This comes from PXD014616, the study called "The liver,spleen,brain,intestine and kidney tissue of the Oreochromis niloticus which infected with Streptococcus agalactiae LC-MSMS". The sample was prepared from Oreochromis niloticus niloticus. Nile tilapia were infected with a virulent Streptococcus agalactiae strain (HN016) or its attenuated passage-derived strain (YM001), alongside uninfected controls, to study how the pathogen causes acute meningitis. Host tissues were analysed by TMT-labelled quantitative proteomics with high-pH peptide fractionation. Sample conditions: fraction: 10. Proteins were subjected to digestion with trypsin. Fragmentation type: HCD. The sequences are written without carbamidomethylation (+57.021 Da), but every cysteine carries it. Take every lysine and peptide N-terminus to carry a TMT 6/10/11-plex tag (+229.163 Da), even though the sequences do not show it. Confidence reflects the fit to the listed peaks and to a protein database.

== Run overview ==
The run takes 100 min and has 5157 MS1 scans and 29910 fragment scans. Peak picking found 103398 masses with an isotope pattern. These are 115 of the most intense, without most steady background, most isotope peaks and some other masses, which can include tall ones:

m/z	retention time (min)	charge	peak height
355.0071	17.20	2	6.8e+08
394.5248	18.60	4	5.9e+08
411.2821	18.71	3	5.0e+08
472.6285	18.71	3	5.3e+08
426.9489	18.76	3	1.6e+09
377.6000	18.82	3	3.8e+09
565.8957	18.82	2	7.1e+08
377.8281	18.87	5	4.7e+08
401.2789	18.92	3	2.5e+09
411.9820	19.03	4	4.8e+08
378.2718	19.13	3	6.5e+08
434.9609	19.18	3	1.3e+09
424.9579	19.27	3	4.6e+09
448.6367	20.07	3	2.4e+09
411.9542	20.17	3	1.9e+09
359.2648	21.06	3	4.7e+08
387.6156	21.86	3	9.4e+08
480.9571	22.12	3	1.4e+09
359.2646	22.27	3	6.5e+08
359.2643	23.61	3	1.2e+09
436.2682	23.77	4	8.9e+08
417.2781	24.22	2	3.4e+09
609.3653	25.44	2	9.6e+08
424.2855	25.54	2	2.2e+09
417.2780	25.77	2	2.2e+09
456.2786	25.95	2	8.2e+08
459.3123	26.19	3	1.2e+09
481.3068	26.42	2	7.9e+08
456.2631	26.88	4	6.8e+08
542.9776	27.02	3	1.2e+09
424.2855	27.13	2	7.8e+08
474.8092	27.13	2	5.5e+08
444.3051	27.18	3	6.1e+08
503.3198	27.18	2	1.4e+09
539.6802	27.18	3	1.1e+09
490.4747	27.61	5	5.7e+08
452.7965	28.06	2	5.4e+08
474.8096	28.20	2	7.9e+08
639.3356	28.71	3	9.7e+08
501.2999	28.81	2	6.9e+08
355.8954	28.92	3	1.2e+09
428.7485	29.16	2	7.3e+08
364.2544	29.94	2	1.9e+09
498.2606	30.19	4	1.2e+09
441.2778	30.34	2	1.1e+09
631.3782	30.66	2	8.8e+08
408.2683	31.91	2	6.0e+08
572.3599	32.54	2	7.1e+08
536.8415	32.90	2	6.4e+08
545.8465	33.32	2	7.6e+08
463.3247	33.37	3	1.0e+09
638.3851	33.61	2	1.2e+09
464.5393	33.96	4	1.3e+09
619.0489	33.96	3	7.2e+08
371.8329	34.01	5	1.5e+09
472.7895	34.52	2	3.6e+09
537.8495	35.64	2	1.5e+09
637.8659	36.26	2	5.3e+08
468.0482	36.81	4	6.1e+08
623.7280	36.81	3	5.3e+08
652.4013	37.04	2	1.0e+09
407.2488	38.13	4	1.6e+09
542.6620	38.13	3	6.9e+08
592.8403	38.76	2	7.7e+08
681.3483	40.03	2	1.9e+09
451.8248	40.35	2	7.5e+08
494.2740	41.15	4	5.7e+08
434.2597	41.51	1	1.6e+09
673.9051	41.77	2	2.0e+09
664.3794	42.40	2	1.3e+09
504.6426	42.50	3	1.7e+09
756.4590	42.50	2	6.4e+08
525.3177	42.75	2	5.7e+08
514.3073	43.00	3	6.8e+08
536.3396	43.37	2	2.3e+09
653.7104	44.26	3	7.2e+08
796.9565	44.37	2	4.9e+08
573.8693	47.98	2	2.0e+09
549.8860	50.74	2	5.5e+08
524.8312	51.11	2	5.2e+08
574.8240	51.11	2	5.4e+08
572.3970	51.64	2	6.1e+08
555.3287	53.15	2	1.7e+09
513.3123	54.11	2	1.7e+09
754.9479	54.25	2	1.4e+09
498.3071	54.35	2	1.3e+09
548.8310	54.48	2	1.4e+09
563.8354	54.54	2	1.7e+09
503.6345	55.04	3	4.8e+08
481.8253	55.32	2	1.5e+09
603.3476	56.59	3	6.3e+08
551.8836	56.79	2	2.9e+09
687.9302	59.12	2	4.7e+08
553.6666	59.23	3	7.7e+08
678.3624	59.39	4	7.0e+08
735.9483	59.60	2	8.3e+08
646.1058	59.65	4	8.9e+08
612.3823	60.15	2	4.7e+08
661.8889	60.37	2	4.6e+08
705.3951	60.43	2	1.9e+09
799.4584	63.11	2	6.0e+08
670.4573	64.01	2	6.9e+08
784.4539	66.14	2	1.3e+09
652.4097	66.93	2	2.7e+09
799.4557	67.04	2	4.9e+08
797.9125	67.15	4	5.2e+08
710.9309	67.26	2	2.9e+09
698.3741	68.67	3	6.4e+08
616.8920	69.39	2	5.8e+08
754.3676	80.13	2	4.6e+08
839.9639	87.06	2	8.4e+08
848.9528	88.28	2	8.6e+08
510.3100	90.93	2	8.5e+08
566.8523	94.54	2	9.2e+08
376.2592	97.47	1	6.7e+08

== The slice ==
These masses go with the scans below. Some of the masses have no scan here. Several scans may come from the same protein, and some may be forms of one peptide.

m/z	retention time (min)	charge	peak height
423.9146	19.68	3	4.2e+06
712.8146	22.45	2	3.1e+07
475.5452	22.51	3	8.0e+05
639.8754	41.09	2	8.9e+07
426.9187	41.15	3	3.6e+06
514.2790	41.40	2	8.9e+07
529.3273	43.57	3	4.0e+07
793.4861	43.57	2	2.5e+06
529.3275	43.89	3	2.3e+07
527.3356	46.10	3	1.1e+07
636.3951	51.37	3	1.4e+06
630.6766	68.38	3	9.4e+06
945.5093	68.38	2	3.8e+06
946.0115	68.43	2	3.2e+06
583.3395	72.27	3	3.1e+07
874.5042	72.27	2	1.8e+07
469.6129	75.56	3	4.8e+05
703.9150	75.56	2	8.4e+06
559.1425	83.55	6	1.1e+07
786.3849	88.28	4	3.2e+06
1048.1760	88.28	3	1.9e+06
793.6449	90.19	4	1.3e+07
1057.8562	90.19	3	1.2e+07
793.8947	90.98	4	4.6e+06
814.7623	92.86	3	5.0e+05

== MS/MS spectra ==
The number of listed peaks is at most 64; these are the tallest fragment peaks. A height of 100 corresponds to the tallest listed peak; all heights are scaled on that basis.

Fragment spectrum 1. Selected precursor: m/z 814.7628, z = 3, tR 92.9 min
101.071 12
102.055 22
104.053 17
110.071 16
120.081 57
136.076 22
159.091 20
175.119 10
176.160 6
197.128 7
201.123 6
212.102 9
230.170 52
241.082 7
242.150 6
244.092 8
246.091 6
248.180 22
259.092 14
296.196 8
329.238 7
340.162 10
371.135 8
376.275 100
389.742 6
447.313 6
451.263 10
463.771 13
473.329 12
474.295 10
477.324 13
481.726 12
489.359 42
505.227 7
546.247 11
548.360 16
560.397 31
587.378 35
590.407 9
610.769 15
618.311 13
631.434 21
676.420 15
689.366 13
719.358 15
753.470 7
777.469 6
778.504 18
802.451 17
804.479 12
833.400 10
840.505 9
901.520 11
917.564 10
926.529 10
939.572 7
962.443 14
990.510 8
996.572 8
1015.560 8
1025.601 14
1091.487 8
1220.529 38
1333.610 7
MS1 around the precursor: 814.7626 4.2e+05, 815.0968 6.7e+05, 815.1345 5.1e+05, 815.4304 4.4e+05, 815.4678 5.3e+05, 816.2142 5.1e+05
Leading candidate: CDLTNEEEILSMFAAIK
Chance of being right: 0.99
Protein: Dehydrogenase/reductase SDR family member 11 (LOC100695275, I3K635)
Assigned peaks:
376.275: y(1)
120.081: F immonium
230.170: tag ion
489.359: y(2)
1220.529: b(8)
560.397: y(3)
102.055: E immonium
631.434: y(4)
778.504: y(5)
104.053: M immonium
719.358: b(4)
259.092: internal EE
962.443: b(6)
618.311: b(3)
833.400: b(5)
996.572: y(7)
244.092: internal NE
1091.487: b(7)
241.082: internal EE-H2O
1333.610: b(9)
505.227: b(2)
201.123: internal LS

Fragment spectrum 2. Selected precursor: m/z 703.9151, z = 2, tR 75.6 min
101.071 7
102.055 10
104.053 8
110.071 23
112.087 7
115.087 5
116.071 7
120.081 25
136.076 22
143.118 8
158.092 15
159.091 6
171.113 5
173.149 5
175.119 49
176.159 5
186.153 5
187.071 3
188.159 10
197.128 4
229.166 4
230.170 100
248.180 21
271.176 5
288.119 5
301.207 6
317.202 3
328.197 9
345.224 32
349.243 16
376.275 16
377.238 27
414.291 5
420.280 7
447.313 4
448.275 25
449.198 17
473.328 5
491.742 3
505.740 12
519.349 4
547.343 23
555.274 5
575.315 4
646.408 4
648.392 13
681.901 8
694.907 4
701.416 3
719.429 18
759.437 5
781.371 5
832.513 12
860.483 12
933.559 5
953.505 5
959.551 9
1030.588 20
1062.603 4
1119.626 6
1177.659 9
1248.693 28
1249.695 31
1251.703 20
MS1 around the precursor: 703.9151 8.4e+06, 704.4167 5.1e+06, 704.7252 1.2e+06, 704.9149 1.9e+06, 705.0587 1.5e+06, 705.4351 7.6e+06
Leading candidate: FAVTALTEGLR
Chance of being right: 0.99
Protein: Dehydrogenase/reductase SDR family member 11 (LOC100695275, I3K635)
Assigned peaks:
230.170: tag ion
175.119: y(1)
345.224: y(3)
377.238: b(1)
120.081: F immonium
448.275: b(2)
547.343: b(3)
1030.588: y(10)
719.429: b(5)
349.243: a(1)
158.092: y(1)-NH3
648.392: b(4)
860.483: y(8)
832.513: b(6)
102.055: E immonium
959.551: y(9)
328.197: y(3)-NH3
143.118: internal AV-CO
112.087: R-NH3 immonium
420.280: a(2)
1119.626: b(9)
759.437: y(7)
288.119: internal TEG
171.113: internal AV
271.176: y(2)-NH3
933.559: b(7)
694.907: precursor-H2O^2
519.349: a(3)
575.315: y(5)
1062.603: b(8)
701.416: b(5)-H2O
187.071: internal EG

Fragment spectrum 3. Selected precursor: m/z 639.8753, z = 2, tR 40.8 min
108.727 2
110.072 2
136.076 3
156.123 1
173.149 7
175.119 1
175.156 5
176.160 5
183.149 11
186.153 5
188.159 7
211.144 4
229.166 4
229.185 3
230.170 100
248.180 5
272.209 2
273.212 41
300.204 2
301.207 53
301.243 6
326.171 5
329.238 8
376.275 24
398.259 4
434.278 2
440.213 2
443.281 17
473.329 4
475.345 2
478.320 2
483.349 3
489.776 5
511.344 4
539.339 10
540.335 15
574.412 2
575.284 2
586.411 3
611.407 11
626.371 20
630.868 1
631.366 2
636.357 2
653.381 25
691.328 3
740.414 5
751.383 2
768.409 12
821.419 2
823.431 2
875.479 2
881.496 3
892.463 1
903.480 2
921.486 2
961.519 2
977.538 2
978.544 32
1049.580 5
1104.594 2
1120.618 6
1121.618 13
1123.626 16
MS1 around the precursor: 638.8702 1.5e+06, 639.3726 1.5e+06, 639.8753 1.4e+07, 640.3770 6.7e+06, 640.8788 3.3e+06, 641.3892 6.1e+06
Leading candidate: APIDNYK
Chance of being right: 0.99
Protein: Serotransferrin (LOC106097915, I3JU26)
Assigned peaks:
230.170: tag ion
301.207: b(1)
273.212: a(1)
978.544: y(6)
653.381: y(3)
376.275: y(1)
626.371: b(4)
768.409: y(4)
183.149: internal PI-CO
539.339: y(2)
489.776: y(6)^2
326.171: internal PID
740.414: b(5)
211.144: internal PI
398.259: b(2)
511.344: b(3)
881.496: y(5)
483.349: a(3)
136.076: Y immonium
440.213: internal PIDN
903.480: b(6)
961.519: y(6)-NH3
631.366: precursor-NH3^2
751.383: y(4)-NH3
875.479: a(6)
636.357: y(3)-NH3
630.868: precursor-H2O^2

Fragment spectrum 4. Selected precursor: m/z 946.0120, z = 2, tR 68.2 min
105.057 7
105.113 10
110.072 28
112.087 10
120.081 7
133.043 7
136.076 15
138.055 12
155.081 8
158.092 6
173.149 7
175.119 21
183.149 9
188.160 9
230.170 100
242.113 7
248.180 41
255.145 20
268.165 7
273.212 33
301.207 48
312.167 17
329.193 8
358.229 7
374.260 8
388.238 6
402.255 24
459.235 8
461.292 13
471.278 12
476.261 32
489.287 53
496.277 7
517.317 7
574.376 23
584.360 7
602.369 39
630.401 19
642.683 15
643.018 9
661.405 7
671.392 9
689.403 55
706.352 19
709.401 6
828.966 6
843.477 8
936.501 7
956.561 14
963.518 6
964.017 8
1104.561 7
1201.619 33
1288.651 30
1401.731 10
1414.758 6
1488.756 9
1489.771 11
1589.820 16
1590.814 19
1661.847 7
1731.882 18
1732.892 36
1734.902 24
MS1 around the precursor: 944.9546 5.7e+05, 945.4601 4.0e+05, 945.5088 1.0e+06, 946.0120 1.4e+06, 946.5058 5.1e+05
Leading candidate: ATSISPGLVETEFGPR via the M+1 peak
Chance of being right: 0.99
Protein: Dehydrogenase/reductase SDR family member 11 (LOC100695275, I3K635)
Assigned peaks:
230.170: tag ion
689.403: b(5)
489.287: b(3)
301.207: b(1)
602.369: b(4)
273.212: a(1)
1201.619: y(11)
476.261: y(4)
1288.651: y(12)
402.255: b(2)
574.376: a(4)
175.119: y(1)
255.145: y(2)-NH3
1590.814: y(15) 13C
706.352: y(6)
312.167: y(3)-NH3
1589.820: y(15)
956.561: b(8)
461.292: a(3)
471.278: b(3)-H2O
1489.771: y(14) 13C
1401.731: y(13)
112.087: R-NH3 immonium
1488.756: y(14)
671.392: b(5)-H2O
155.081: internal PG
329.193: y(3)
843.477: b(7)
459.235: y(4)-NH3
374.260: a(2)
936.501: precursor-H2O^2
1104.561: y(10)
496.277: internal PGLVE
242.113: internal SPG
268.165: internal PGL
661.405: a(5)
584.360: b(4)-H2O
120.081: F immonium
1414.758: b(12)
158.092: y(1)-NH3

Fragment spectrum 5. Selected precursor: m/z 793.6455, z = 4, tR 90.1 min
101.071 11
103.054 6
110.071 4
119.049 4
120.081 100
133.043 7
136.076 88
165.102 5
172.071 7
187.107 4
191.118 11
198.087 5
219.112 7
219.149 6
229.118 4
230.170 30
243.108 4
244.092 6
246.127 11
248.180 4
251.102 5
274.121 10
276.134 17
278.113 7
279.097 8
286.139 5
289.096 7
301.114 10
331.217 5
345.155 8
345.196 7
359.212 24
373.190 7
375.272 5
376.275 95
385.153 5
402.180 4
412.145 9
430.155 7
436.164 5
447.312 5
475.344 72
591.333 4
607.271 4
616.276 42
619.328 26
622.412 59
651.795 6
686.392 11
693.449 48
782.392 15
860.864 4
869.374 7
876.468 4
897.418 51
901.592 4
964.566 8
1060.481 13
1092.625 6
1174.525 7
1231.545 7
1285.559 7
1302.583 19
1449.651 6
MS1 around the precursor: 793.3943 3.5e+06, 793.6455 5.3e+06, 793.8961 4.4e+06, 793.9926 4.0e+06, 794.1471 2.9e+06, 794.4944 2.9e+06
Leading candidate: EPYYDYNGAFQCLVEGAGDVAFVK via the M+1 peak
Chance of being right: 0.99
Protein: Serotransferrin (LOC106097915, I3JU26)
Assigned peaks:
120.081: F immonium
376.275: y(1)
136.076: Y immonium
475.344: y(2)
622.412: y(3)
897.418: b(5)
693.449: y(4)
230.170: tag ion
619.328: b(3)
359.212: b(1)
1302.583: b(9)
276.134: internal FQ
782.392: b(4)
1060.481: b(6)
101.071: Q immonium
246.127: internal CL-CO
191.118: internal AF-CO
301.114: internal GAGD
274.121: internal CL
964.566: y(7)
279.097: internal YD
133.043: C(cam) immonium
373.190: internal CLV
172.071: internal NG
1174.525: b(7)
278.113: internal YN
289.096: internal QC
1231.545: b(8)
219.112: internal AF
1285.559: b(9)-NH3
244.092: internal AGD
1449.651: b(10)
1092.625: y(9)
436.164: internal FQC
251.102: internal YD-CO
286.139: internal VEG
331.217: a(1)
229.118: internal VE
402.180: internal QCL
243.108: internal NGA
591.333: a(3)

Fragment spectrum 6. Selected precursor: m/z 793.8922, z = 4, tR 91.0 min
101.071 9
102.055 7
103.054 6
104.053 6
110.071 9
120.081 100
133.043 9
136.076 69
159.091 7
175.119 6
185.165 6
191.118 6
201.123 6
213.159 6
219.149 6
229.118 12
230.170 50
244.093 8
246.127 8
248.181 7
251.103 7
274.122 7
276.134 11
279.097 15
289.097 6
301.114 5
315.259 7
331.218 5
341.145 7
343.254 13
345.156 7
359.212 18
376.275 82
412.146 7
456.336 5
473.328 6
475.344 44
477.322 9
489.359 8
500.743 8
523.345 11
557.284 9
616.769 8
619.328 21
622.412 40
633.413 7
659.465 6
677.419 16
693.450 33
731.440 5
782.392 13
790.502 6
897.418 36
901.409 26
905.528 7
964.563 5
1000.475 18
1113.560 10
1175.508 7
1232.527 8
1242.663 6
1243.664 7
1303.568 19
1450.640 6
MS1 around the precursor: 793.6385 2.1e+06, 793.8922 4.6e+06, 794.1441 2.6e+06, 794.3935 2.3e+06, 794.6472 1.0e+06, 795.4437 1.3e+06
Leading candidate: EPYYDYN(deam)GAFQCLVEGAGDVAFVK via the M+1 peak
Chance of being right: 0.90
Protein: Serotransferrin (LOC106097915, I3JU26)
Assigned peaks:
120.081: F immonium
376.275: y(1)
136.076: Y immonium
230.170: tag ion
475.344: y(2)
622.412: y(3)
897.418: b(5)
693.450: y(4)
619.328: b(3)
1303.568: b(9)
359.212: b(1)
279.097: internal YD
782.392: b(4)
229.118: internal VE
276.134: internal FQ
133.043: C(cam) immonium
101.071: Q immonium
1232.527: b(8)
246.127: internal CL-CO
244.093: internal N(deam)GA
274.122: internal CL
1175.508: b(7)
102.055: E immonium
251.103: internal YD-CO
185.165: internal LV-CO
213.159: internal LV
1450.640: b(10)
201.123: internal VE-CO
289.097: internal QC
301.114: internal GAGD
964.563: y(7)
331.218: a(1)

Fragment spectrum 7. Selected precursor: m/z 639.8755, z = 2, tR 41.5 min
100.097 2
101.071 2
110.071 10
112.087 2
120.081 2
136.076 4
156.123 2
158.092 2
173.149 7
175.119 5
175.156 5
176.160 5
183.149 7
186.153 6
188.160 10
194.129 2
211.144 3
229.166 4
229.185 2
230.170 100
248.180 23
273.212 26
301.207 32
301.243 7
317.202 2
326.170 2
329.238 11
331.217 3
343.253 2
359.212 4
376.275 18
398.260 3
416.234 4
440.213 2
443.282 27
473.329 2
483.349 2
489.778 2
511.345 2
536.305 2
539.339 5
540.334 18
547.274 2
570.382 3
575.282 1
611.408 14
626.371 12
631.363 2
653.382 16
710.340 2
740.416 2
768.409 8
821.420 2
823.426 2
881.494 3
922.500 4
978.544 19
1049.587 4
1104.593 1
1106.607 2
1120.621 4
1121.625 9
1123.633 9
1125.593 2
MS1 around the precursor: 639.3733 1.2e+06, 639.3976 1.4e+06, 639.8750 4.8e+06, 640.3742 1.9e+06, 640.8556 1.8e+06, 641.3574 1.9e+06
The same precursor as scan 3. Shared peaks include scan 3's b(5), y(1), y(2), y(3), y(4), y(5), y(6) and y(6)^2.
Leading candidate: APIDNYK
Chance of being right: 0.99
Protein: Serotransferrin (LOC106097915, I3JU26)
Assigned peaks:
230.170: tag ion
301.207: b(1)
273.212: a(1)
978.544: y(6)
376.275: y(1)
653.382: y(3)
626.371: b(4)
768.409: y(4)
539.339: y(2)
136.076: Y immonium
398.260: b(2)
881.494: y(5)
326.170: internal PID
740.416: b(5)
483.349: a(3)
489.778: y(6)^2
631.363: precursor-NH3^2
511.345: b(3)
440.213: internal PIDN

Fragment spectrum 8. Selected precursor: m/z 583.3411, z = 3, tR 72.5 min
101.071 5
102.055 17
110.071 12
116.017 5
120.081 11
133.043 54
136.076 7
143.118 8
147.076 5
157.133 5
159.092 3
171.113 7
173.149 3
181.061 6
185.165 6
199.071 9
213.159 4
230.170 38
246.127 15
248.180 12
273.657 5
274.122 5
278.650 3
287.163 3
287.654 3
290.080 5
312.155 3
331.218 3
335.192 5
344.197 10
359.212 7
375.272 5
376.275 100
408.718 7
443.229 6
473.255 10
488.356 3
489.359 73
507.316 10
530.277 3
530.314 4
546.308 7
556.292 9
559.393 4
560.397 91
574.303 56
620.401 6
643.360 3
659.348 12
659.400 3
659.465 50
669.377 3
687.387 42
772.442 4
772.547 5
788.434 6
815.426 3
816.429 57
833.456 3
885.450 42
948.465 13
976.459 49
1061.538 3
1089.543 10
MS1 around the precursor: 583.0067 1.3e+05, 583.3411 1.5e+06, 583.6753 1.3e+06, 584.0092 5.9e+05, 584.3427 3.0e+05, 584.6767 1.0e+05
Leading candidate: ENTLECIVAIK
Chance of being right: 0.99
Protein: Serotransferrin (LOC106097915, I3JU26)
Assigned peaks:
376.275: y(1)
560.397: y(3)
489.359: y(2)
816.429: b(5)
574.303: b(3)
133.043: C(cam) immonium
659.465: y(4)
976.459: b(6)
687.387: b(4)
230.170: tag ion
102.055: E immonium
246.127: internal CI-CO
948.465: a(6)
473.255: b(2)
1089.543: b(7)
556.292: b(3)-H2O
143.118: internal VA-CO
546.308: a(3)
359.212: b(1)
171.113: internal VA
788.434: a(5)
185.165: internal IV-CO
290.080: internal EC
274.122: internal CI
772.547: y(5)
213.159: internal IV
669.377: b(4)-H2O
331.218: a(1)

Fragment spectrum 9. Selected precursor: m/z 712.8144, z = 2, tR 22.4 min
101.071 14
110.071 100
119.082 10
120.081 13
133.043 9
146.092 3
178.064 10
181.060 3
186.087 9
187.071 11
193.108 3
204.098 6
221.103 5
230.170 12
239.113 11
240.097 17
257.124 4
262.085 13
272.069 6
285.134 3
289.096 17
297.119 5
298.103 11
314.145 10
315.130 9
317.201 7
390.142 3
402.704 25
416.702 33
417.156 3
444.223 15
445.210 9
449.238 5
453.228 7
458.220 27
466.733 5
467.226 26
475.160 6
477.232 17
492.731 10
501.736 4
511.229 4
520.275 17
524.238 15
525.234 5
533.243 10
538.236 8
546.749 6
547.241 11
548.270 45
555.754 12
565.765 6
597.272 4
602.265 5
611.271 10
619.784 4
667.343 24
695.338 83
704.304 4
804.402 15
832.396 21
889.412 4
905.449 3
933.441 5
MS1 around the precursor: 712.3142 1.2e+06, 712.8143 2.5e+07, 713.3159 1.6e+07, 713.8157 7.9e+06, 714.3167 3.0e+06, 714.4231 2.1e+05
Leading candidate: SCAFHTCQQG
Chance of being right: 0.95
Protein: a variant or close relative of Serotransferrin (LOC106097915, I3JU26)
Assigned peaks:
110.071: H immonium
695.338: b(4)
548.270: b(3)
416.702: b(5)^2
458.220: b(6)-H2O^2
467.226: b(6)^2
667.343: a(4)
832.396: b(5)
477.232: b(2)
520.275: a(3)
289.096: internal CQ
804.402: a(5)
101.071: Q immonium
262.085: internal TC
120.081: F immonium
230.170: tag ion
239.113: internal HT
547.241: b(7)^2
187.071: y(2)-NH3
314.145: y(3)-H2O
611.271: b(8)^2
186.087: y(2)-H2O
133.043: C(cam) immonium
315.130: y(3)-NH3
538.236: b(7)-H2O^2
317.201: b(1)
204.098: y(2)
475.160: y(4)-NH3
449.238: a(2)
602.265: b(8)-H2O^2
933.441: b(6)
221.103: internal HT-H2O
704.304: precursor-NH3^2
257.124: internal QQ
390.142: internal TCQ
417.156: internal CQQ
285.134: internal FH
905.449: a(6)

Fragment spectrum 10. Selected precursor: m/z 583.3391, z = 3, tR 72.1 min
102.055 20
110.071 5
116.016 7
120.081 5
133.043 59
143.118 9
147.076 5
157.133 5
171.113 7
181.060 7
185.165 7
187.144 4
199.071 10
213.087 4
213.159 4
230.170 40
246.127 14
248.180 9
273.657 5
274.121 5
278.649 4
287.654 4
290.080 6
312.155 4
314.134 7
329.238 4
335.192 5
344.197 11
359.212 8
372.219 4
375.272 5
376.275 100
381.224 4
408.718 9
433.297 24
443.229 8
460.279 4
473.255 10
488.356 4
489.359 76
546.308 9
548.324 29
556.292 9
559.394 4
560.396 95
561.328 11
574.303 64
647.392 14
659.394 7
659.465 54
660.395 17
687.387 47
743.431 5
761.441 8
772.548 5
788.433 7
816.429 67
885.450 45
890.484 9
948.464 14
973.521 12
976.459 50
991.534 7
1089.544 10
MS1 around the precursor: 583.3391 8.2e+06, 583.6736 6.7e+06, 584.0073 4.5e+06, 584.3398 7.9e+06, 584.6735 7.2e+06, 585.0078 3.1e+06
Same precursor as scan 8 and at about the same time. Shared peaks include scan 8's b(5), b(6), b(7), y(1), y(2), y(3), y(4) and y(5).
Leading candidate: ENTLECIVAIK
Chance of being right: 0.99
Protein: Serotransferrin (LOC106097915, I3JU26)
Assigned peaks:
376.275: y(1)
560.396: y(3)
489.359: y(2)
816.429: b(5)
574.303: b(3)
133.043: C(cam) immonium
659.465: y(4)
976.459: b(6)
687.387: b(4)
230.170: tag ion
102.055: E immonium
246.127: internal CI-CO
948.464: a(6)
473.255: b(2)
1089.544: b(7)
143.118: internal VA-CO
546.308: a(3)
556.292: b(3)-H2O
359.212: b(1)
185.165: internal IV-CO
171.113: internal VA
659.394: a(4)
788.433: a(5)
290.080: internal EC
772.548: y(5)
274.121: internal CI
213.159: internal IV

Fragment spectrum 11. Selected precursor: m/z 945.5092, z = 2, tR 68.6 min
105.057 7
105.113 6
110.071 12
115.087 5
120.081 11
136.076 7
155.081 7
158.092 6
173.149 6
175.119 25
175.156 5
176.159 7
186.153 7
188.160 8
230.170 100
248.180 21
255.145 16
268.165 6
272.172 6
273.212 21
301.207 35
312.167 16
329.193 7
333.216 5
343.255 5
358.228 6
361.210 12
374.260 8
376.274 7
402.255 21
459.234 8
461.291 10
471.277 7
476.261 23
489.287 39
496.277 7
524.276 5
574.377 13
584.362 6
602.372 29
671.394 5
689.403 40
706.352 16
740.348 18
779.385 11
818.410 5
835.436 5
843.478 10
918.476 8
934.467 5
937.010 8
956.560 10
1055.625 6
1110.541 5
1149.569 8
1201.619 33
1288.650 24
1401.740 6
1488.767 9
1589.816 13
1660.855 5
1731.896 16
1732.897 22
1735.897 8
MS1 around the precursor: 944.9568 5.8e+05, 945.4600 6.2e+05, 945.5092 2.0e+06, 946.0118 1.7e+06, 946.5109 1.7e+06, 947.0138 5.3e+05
Leading candidate: ATSISPGLVETEFGPR
Chance of being right: 0.99
Protein: Dehydrogenase/reductase SDR family member 11 (LOC100695275, I3K635)
Assigned peaks:
230.170: tag ion
689.403: b(5)
489.287: b(3)
301.207: b(1)
1201.619: y(11)
602.372: b(4)
175.119: y(1)
1288.650: y(12)
476.261: y(4)
402.255: b(2)
273.212: a(1)
255.145: y(2)-NH3
312.167: y(3)-NH3
706.352: y(6)
574.377: a(4)
1589.816: y(15)
120.081: F immonium
956.560: b(8)
843.478: b(7)
461.291: a(3)
1488.767: y(14)
459.234: y(4)-NH3
374.260: a(2)
471.277: b(3)-H2O
155.081: internal PG
496.277: internal PGLVE
329.193: y(3)
268.165: internal PGL
158.092: y(1)-NH3
584.362: b(4)-H2O
1055.625: b(9)
1401.740: y(13)
272.172: y(2)
934.467: y(8)
524.276: y(9)^2
671.394: b(5)-H2O

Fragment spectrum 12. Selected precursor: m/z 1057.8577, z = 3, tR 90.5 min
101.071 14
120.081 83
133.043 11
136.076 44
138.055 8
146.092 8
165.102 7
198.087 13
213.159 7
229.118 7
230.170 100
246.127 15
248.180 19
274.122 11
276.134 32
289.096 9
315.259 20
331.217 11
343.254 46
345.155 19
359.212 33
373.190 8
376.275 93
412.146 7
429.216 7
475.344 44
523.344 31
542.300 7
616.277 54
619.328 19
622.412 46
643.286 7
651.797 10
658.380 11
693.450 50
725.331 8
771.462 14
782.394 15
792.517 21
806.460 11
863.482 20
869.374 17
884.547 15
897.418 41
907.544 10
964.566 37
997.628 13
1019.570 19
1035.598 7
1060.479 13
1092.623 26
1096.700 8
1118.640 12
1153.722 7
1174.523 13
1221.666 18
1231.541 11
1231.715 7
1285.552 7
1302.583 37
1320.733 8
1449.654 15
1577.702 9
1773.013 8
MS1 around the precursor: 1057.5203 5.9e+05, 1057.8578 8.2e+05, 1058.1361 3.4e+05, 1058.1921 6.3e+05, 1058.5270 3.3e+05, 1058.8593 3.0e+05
Leading candidate: EPYYDYNGAFQCLVEGAGDVAFVK via the M+1 peak
Chance of being right: 0.99
Protein: Serotransferrin (LOC106097915, I3JU26)
Assigned peaks:
230.170: tag ion
376.275: y(1)
120.081: F immonium
693.450: y(4)
622.412: y(3)
475.344: y(2)
136.076: Y immonium
897.418: b(5)
964.566: y(7)
1302.583: b(9)
359.212: b(1)
276.134: internal FQ
1092.623: y(9)
792.517: y(5)
619.328: b(3)
1221.666: y(10)
1449.654: b(10)
782.394: b(4)
246.127: internal CL-CO
101.071: Q immonium
1060.479: b(6)
1174.523: b(7)
133.043: C(cam) immonium
331.217: a(1)
274.122: internal CL
1231.541: b(8)
907.544: y(6)
1577.702: b(11)
289.096: internal QC
373.190: internal CLV
1320.733: y(11)
1035.598: y(8)
229.118: internal VE
213.159: internal LV
1285.552: b(9)-NH3

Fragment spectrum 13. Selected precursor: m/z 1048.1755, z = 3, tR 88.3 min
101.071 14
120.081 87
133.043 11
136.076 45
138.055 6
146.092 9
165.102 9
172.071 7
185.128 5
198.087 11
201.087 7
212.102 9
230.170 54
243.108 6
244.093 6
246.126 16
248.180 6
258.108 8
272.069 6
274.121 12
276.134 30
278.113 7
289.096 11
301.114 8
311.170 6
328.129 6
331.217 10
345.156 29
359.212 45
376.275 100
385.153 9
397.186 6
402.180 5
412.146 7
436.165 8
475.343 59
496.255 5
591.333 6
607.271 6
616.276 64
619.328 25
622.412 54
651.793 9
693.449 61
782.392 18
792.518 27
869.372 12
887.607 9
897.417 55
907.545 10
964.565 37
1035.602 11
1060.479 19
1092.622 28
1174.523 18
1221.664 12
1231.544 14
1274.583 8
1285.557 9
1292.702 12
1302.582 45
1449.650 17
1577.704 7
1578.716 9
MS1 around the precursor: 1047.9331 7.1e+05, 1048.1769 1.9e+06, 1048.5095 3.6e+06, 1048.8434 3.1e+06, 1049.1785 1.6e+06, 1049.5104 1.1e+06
Leading candidate: EPYYDYNGAFQCLAEGAGDVAFVK
Chance of being right: 0.99
Protein: a variant or close relative of Serotransferrin (LOC106097915, I3JU26)
Assigned peaks:
376.275: y(1)
120.081: F immonium
693.449: y(4)
475.343: y(2)
897.417: b(5)
230.170: tag ion
622.412: y(3)
1302.582: b(9)
136.076: Y immonium
359.212: b(1)
964.565: y(7)
276.134: internal FQ
345.156: internal CLA
1092.622: y(9)
792.518: y(5)
619.328: b(3)
1060.479: b(6)
1174.523: b(7)
782.392: b(4)
1449.650: b(10)
246.126: internal CL-CO
101.071: Q immonium
1231.544: b(8)
274.121: internal CL
1221.664: y(10)
1292.702: y(11)
289.096: internal QC
1035.602: y(8)
133.043: C(cam) immonium
907.545: y(6)
331.217: a(1)
1285.557: b(9)-NH3
1578.716: b(11) 13C
301.114: internal GAGD
258.108: internal AEG
436.165: internal FQC
1274.583: a(9)
278.113: internal YN
1577.704: b(11)
172.071: internal NG
201.087: internal AE
243.108: internal NGA
244.093: internal AGD
591.333: a(3)
402.180: internal QCL
185.128: internal LA

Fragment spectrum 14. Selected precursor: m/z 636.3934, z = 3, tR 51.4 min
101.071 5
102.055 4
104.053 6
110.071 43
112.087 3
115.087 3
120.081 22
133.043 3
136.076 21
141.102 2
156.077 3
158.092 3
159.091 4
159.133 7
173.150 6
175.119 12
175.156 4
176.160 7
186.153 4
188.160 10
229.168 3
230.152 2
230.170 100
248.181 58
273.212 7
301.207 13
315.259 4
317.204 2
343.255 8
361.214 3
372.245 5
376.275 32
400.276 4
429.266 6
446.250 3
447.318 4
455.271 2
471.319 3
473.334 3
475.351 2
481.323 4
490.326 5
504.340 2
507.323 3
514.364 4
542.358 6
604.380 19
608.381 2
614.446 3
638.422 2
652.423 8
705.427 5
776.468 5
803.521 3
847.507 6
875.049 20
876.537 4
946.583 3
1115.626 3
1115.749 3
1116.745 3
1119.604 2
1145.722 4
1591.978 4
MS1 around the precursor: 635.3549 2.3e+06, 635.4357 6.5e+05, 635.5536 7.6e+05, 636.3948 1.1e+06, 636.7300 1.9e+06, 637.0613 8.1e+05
Leading candidate: AAGIYAAVKPMK
Chance of being right: 0.98
Protein: Dehydrogenase/reductase SDR family member 11 (LOC100695275, I3K635)
Assigned peaks:
376.275: y(1)
136.076: Y immonium
604.380: y(3)
301.207: b(1)
652.423: b(9)^2
273.212: a(1)
429.266: b(3)
847.507: b(7)
542.358: b(4)
104.053: M immonium
776.468: b(6)
372.245: b(2)
705.427: b(5)
514.364: a(4)
481.323: y(4)^2
946.583: b(8)
507.323: y(2)

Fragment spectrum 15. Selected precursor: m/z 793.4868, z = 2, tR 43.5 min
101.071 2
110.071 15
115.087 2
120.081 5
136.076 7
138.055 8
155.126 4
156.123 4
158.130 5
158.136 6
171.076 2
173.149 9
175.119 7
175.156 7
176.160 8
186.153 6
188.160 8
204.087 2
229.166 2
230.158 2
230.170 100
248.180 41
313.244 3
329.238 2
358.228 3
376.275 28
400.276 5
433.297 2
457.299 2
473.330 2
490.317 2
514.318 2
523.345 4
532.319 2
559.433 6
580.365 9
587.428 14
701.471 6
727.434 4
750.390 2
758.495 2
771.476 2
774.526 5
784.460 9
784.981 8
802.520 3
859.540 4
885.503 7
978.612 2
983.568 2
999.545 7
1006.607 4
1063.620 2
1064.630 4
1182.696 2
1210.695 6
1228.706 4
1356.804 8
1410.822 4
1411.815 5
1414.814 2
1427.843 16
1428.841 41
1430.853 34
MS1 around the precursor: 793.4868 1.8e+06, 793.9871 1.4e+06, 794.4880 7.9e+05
Leading candidate: KNTGFGFK
Chance of being right: 0.99
Protein: a variant or close relative of Serotransferrin (LOC106097915, I3JU26)
Assigned peaks:
230.170: tag ion
376.275: y(1)
587.428: b(1)
784.460: y(5)
580.365: y(3)
784.981: precursor-NH3^2
999.545: y(7)
885.503: y(6)
559.433: a(1)
701.471: b(2)
1210.695: b(7)
120.081: F immonium
774.526: a(3)
727.434: y(4)
523.345: y(2)
1006.607: b(5)
859.540: b(4)
802.520: b(3)
978.612: a(5)
532.319: b(6)^2
1182.696: a(7)
1063.620: b(6)

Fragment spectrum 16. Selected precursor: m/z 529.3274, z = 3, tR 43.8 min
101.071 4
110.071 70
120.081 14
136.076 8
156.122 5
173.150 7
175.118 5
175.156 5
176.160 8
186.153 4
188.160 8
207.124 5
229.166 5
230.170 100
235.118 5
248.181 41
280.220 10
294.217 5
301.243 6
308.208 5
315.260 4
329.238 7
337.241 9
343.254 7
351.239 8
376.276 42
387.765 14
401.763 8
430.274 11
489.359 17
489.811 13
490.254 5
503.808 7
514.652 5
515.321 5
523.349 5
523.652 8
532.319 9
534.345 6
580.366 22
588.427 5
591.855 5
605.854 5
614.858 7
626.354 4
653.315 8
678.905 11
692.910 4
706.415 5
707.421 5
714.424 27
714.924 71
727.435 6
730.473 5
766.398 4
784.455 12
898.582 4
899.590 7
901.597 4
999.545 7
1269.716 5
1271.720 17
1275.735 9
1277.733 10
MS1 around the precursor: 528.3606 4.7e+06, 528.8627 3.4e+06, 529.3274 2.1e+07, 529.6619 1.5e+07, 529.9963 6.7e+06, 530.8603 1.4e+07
The same neutral mass as scan 15, in a different charge state and at about the same time. Shared peaks include that scan's b(6)^2, y(1), y(2), y(3), y(4), y(5) and y(7).
Leading candidate: KNTGFGFK
Chance of being right: 0.99
Protein: a variant or close relative of Serotransferrin (LOC106097915, I3JU26)
Assigned peaks:
230.170: tag ion
376.276: y(1)
580.366: y(3)
120.081: F immonium
784.455: y(5)
430.274: b(4)^2
532.319: b(6)^2
351.239: b(2)^2
523.652: precursor-NH3^3
401.763: b(3)^2
999.545: y(7)
503.808: b(5)^2
727.435: y(4)
523.349: y(2)
605.854: b(7)^2
294.217: b(1)^2

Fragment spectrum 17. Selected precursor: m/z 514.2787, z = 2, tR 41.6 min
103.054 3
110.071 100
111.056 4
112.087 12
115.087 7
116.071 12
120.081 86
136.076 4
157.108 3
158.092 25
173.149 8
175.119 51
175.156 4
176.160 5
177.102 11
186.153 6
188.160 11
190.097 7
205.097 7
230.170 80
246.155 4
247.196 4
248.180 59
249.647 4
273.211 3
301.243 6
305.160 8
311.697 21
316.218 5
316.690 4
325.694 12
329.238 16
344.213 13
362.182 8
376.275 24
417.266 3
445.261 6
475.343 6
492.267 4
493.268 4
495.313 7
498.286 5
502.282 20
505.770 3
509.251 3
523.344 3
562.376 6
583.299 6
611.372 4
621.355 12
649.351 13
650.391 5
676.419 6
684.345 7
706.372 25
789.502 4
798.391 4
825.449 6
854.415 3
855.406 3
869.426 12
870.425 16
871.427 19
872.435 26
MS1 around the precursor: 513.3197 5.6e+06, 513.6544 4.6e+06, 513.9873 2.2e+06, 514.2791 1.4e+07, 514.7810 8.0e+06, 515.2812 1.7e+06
Leading candidate: NTGFGFR
Chance of being right: 0.99
Protein: Serotransferrin (LOC106097915, I3JU26)
Assigned peaks:
120.081: F immonium
230.170: tag ion
175.119: y(1)
706.372: b(5)
158.092: y(1)-NH3
502.282: b(3)
649.351: b(4)
344.213: b(1)
621.355: a(4)
112.087: R-NH3 immonium
362.182: y(3)-NH3
305.160: y(2)-NH3
684.345: y(6)
445.261: b(2)
583.299: y(5)
316.218: a(1)
417.266: a(2)
505.770: precursor-NH3^2
509.251: y(4)-NH3
157.108: y(1)-H2O

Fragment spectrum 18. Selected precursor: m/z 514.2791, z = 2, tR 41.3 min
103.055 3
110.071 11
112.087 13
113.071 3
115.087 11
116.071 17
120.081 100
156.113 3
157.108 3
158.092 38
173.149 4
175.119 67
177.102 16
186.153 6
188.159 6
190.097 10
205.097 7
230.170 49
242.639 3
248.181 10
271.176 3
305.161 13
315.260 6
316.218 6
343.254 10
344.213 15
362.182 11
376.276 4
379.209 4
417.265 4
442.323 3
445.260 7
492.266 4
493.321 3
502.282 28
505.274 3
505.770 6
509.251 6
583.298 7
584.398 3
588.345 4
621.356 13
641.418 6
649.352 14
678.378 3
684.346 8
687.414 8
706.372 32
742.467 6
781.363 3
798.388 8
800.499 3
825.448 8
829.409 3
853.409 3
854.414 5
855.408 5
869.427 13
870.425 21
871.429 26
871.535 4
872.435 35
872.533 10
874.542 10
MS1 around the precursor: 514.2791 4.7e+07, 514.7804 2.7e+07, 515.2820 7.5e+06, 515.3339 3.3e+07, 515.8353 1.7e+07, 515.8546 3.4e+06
Same precursor as scan 17 and at about the same time. Shared peaks include scan 17's b(1), b(2), b(3), b(4), b(5), y(1), y(5) and y(6).
Leading candidate: NTGFGFR
Chance of being right: 0.99
Protein: Serotransferrin (LOC106097915, I3JU26)
Assigned peaks:
120.081: F immonium
175.119: y(1)
230.170: tag ion
158.092: y(1)-NH3
706.372: b(5)
502.282: b(3)
177.102: internal GF-CO
344.213: b(1)
649.352: b(4)
112.087: R-NH3 immonium
305.161: y(2)-NH3
621.356: a(4)
362.182: y(3)-NH3
684.346: y(6)
583.298: y(5)
205.097: internal GF
445.260: b(2)
316.218: a(1)
509.251: y(4)-NH3
505.770: precursor-NH3^2
379.209: y(3)
417.265: a(2)
505.274: precursor-H2O^2
678.378: a(5)
157.108: y(1)-H2O

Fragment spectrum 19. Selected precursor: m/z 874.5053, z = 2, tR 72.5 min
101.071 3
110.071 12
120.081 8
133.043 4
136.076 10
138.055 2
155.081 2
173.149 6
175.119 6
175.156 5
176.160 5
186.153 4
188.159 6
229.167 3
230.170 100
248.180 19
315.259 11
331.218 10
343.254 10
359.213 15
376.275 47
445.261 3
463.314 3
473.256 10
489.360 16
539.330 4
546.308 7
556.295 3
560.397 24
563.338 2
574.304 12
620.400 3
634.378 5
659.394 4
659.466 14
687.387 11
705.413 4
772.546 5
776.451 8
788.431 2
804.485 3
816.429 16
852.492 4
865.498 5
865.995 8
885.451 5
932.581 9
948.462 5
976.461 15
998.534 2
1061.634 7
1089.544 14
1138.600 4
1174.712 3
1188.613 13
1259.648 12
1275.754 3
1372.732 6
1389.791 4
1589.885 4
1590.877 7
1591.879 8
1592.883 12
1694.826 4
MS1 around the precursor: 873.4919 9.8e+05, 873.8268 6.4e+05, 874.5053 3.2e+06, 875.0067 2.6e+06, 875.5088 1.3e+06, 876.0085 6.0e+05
Same neutral mass as scan 10, in a different charge state and at about the same time. The peaks in common include scan 10's b(5), b(6), b(7), y(1), y(2), y(3), y(4) and y(5).
Leading candidate: ENTLECIVAIK
Chance of being right: 0.99
Protein: Serotransferrin (LOC106097915, I3JU26)
Assigned peaks:
230.170: tag ion
376.275: y(1)
560.397: y(3)
489.360: y(2)
816.429: b(5)
359.213: b(1)
976.461: b(6)
659.466: y(4)
1089.544: b(7)
1188.613: b(8)
1259.648: b(9)
574.304: b(3)
687.387: b(4)
331.218: a(1)
473.256: b(2)
932.581: y(6)
865.995: precursor-NH3^2
546.308: a(3)
1372.732: b(10)
772.546: y(5)
865.498: precursor-H2O^2
948.462: a(6)
659.394: a(4)
133.043: C(cam) immonium
1389.791: y(10)
1174.712: y(8)
1275.754: y(9)
556.295: b(3)-H2O
445.261: a(2)
788.431: a(5)

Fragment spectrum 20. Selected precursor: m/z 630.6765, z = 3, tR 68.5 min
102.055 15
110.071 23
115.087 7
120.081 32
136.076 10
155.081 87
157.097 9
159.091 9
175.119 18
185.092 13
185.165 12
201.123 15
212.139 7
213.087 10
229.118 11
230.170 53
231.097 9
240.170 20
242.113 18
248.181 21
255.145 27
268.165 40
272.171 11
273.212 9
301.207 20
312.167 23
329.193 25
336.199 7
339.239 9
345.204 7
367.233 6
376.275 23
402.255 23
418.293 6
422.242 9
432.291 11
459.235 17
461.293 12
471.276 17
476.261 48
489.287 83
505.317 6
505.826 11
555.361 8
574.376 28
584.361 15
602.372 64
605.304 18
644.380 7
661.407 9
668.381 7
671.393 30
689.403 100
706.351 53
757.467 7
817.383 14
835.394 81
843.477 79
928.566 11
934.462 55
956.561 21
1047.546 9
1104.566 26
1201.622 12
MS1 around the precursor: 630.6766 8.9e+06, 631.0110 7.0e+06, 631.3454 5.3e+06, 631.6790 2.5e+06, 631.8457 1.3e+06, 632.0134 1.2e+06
Same neutral mass as scan 11, in a different charge state and at about the same time. The peaks in common include that scan's b(8), y(1), y(2), y(3), y(4), y(6), y(8) and y(11).
Leading candidate: ATSISPGLVETEFGPR
Chance of being right: 0.99
Protein: Dehydrogenase/reductase SDR family member 11 (LOC100695275, I3K635)
Assigned peaks:
689.403: b(5)
155.081: internal PG
489.287: b(3)
835.394: y(7)
843.477: b(7)
602.372: b(4)
934.462: y(8)
230.170: tag ion
706.351: y(6)
476.261: y(4)
268.165: internal PGL
120.081: F immonium
671.393: b(5)-H2O
574.376: a(4)
255.145: y(2)-NH3
1104.566: y(10)
329.193: y(3)
402.255: b(2)
312.167: y(3)-NH3
956.561: b(8)
301.207: b(1)
242.113: internal SPG
175.119: y(1)
605.304: y(5)
471.276: b(3)-H2O
459.235: y(4)-NH3
102.055: E immonium
201.123: internal SI
584.361: b(4)-H2O
817.383: y(7)-H2O
185.092: internal SP
461.293: a(3)
1201.622: y(11)
272.171: y(2)
229.118: internal VE
928.566: a(8)
213.087: internal ET-H2O
661.407: a(5)
1047.546: y(9)
231.097: internal ET
273.212: a(1)
157.097: internal SP-CO
367.233: internal PGLV

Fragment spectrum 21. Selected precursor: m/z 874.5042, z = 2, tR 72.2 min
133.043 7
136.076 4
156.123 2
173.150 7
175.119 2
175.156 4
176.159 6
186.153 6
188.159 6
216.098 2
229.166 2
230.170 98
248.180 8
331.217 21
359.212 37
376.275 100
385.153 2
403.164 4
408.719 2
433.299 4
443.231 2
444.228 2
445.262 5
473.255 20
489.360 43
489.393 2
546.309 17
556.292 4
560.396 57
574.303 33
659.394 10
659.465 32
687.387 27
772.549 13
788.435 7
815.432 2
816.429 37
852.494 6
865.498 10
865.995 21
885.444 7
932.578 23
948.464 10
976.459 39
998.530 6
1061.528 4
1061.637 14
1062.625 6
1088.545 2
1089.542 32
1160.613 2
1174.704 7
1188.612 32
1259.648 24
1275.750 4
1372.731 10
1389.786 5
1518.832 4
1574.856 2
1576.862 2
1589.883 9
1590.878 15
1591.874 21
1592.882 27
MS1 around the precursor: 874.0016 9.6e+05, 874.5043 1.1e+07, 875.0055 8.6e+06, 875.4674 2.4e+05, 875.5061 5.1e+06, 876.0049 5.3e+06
Same neutral mass as scan 10, at another charge and at about the same time. Recurring here: that scan's b(5), b(6), b(7), y(1), y(2), y(3), y(4) and y(5).
Leading candidate: ENTLECIVAIK
Chance of being right: 0.99
Protein: Serotransferrin (LOC106097915, I3JU26)
Assigned peaks:
376.275: y(1)
230.170: tag ion
560.396: y(3)
489.360: y(2)
976.459: b(6)
359.212: b(1)
816.429: b(5)
574.303: b(3)
659.465: y(4)
1089.542: b(7)
1188.612: b(8)
687.387: b(4)
1259.648: b(9)
932.578: y(6)
331.217: a(1)
865.995: precursor-NH3^2
473.255: b(2)
546.309: a(3)
772.549: y(5)
948.464: a(6)
865.498: precursor-H2O^2
659.394: a(4)
1372.731: b(10)
133.043: C(cam) immonium
1174.704: y(8)
788.435: a(5)
445.262: a(2)
1389.786: y(10)
1275.750: y(9)
403.164: internal LEC
556.292: b(3)-H2O
216.098: internal NT
1160.613: a(8)
444.228: internal CIVA
385.153: internal LEC-H2O

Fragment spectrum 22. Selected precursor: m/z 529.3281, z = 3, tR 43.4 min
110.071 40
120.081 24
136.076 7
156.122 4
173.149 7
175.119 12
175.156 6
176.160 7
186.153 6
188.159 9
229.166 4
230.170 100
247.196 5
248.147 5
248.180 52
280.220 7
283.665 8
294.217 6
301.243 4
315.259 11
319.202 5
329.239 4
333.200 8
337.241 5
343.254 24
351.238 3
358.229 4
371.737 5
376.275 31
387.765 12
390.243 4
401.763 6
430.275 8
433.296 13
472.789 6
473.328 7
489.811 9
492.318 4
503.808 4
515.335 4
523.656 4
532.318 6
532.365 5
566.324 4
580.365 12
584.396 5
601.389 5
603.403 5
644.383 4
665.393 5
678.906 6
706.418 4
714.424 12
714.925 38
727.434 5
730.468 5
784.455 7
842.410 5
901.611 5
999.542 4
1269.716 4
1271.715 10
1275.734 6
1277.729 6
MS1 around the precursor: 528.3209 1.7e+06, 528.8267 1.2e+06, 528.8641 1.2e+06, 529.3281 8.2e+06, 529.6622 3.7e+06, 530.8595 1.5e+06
The same precursor as scan 16 and at about the same time. Shared peaks include scan 16's b(4)^2, b(5)^2, b(6)^2, y(1), y(3), y(4), y(5) and y(7).
Leading candidate: KNTGFGFK
Chance of being right: 0.99
Protein: a variant or close relative of Serotransferrin (LOC106097915, I3JU26)
Assigned peaks:
230.170: tag ion
376.275: y(1)
120.081: F immonium
580.365: y(3)
430.275: b(4)^2
784.455: y(5)
401.763: b(3)^2
294.217: b(1)^2
532.318: b(6)^2
727.434: y(4)
999.542: y(7)
503.808: b(5)^2
523.656: precursor-NH3^3
351.238: b(2)^2

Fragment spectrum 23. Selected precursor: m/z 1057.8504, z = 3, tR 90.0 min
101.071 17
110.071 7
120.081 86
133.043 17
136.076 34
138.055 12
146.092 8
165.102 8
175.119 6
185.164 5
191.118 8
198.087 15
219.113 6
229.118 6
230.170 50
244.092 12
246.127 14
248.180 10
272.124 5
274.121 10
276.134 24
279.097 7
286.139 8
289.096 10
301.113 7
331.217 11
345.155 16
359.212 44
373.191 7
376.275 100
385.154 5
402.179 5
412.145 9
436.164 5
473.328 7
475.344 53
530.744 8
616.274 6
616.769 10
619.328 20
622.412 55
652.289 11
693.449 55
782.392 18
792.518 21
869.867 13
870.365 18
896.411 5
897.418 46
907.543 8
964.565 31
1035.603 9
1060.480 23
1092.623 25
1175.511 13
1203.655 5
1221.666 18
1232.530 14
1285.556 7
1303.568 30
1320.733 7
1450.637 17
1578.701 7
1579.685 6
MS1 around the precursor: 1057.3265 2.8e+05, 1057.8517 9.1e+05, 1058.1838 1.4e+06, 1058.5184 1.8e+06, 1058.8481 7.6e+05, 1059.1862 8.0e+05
Leading candidate: EPYYDYN(deam)GAFQCLVEGAGDVAFVK
Chance of being right: 0.99
Protein: Serotransferrin (LOC106097915, I3JU26)
Assigned peaks:
376.275: y(1)
120.081: F immonium
693.449: y(4)
622.412: y(3)
475.344: y(2)
230.170: tag ion
897.418: b(5)
359.212: b(1)
136.076: Y immonium
964.565: y(7)
1303.568: b(9)
1092.623: y(9)
276.134: internal FQ
1060.480: b(6)
792.518: y(5)
619.328: b(3)
782.392: b(4)
1221.666: y(10)
133.043: C(cam) immonium
1450.637: b(10)
101.071: Q immonium
1232.530: b(8)
246.127: internal CL-CO
1175.511: b(7)
244.092: internal N(deam)GA
331.217: a(1)
274.121: internal CL
289.096: internal QC
1035.603: y(8)
286.139: internal VEG
907.543: y(6)
191.118: internal AF-CO
1285.556: b(9)-H2O
279.097: internal YD
1320.733: y(11)
373.191: internal CLV
301.113: internal GAGD
1578.701: b(11)
229.118: internal VE
219.113: internal AF
436.164: internal FQC
402.179: internal QCL
272.124: internal GDV
1203.655: y(10)-H2O

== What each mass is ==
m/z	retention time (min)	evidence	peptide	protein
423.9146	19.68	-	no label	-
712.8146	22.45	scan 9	SCAFHTCQQG	a variant or close relative of Serotransferrin (I3JU26)
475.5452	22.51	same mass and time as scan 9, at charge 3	SCAFHTCQQG	a variant or close relative of Serotransferrin (I3JU26)
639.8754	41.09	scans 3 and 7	APIDNYK	Serotransferrin (I3JU26)
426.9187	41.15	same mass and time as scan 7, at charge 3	APIDNYK	Serotransferrin (I3JU26)
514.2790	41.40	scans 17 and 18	NTGFGFR	Serotransferrin (I3JU26)
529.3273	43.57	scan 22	KNTGFGFK	a variant or close relative of Serotransferrin (I3JU26)
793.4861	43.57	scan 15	KNTGFGFK	a variant or close relative of Serotransferrin (I3JU26)
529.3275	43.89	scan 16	KNTGFGFK	a variant or close relative of Serotransferrin (I3JU26)
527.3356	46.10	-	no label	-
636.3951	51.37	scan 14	AAGIYAAVKPMK	Dehydrogenase/reductase SDR family member 11 (I3K635)
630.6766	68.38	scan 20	ATSISPGLVETEFGPR	Dehydrogenase/reductase SDR family member 11 (I3K635)
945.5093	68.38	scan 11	ATSISPGLVETEFGPR	Dehydrogenase/reductase SDR family member 11 (I3K635)
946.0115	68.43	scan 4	ATSISPGLVETEFGPR via the M+1 peak	Dehydrogenase/reductase SDR family member 11 (I3K635)
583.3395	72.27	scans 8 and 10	ENTLECIVAIK	Serotransferrin (I3JU26)
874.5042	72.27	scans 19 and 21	ENTLECIVAIK	Serotransferrin (I3JU26)
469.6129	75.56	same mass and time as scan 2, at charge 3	FAVTALTEGLR	Dehydrogenase/reductase SDR family member 11 (I3K635)
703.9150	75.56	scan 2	FAVTALTEGLR	Dehydrogenase/reductase SDR family member 11 (I3K635)
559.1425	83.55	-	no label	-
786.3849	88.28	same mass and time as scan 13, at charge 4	EPYYDYNGAFQCLAEGAGDVAFVK	a variant or close relative of Serotransferrin (I3JU26)
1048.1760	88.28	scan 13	EPYYDYNGAFQCLAEGAGDVAFVK	a variant or close relative of Serotransferrin (I3JU26)
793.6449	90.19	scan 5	EPYYDYNGAFQCLVEGAGDVAFVK via the M+1 peak	Serotransferrin (I3JU26)
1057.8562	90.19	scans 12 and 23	EPYYDYNGAFQCLVEGAGDVAFVK via the M+1 peak	Serotransferrin (I3JU26)
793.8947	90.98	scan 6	EPYYDYN(deam)GAFQCLVEGAGDVAFVK via the M+1 peak	Serotransferrin (I3JU26)
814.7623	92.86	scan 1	CDLTNEEEILSMFAAIK	Dehydrogenase/reductase SDR family member 11 (I3K635)

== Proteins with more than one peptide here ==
- Scans 1, 2, 4, 11, 14 and 20: 4 peptides of Dehydrogenase/reductase SDR family member 11 (LOC100695275, I3K635). These scans cover residues 64-80, 212-223, 364-374 and 386-401 of its 453 residues.
- Scans 3, 5, 6, 7, 8, 9, 10, 12, 13, 15, 16, 17, 18, 19, 21, 22 and 23: 7 peptides of Serotransferrin (LOC106097915, I3JU26) or of its close relatives.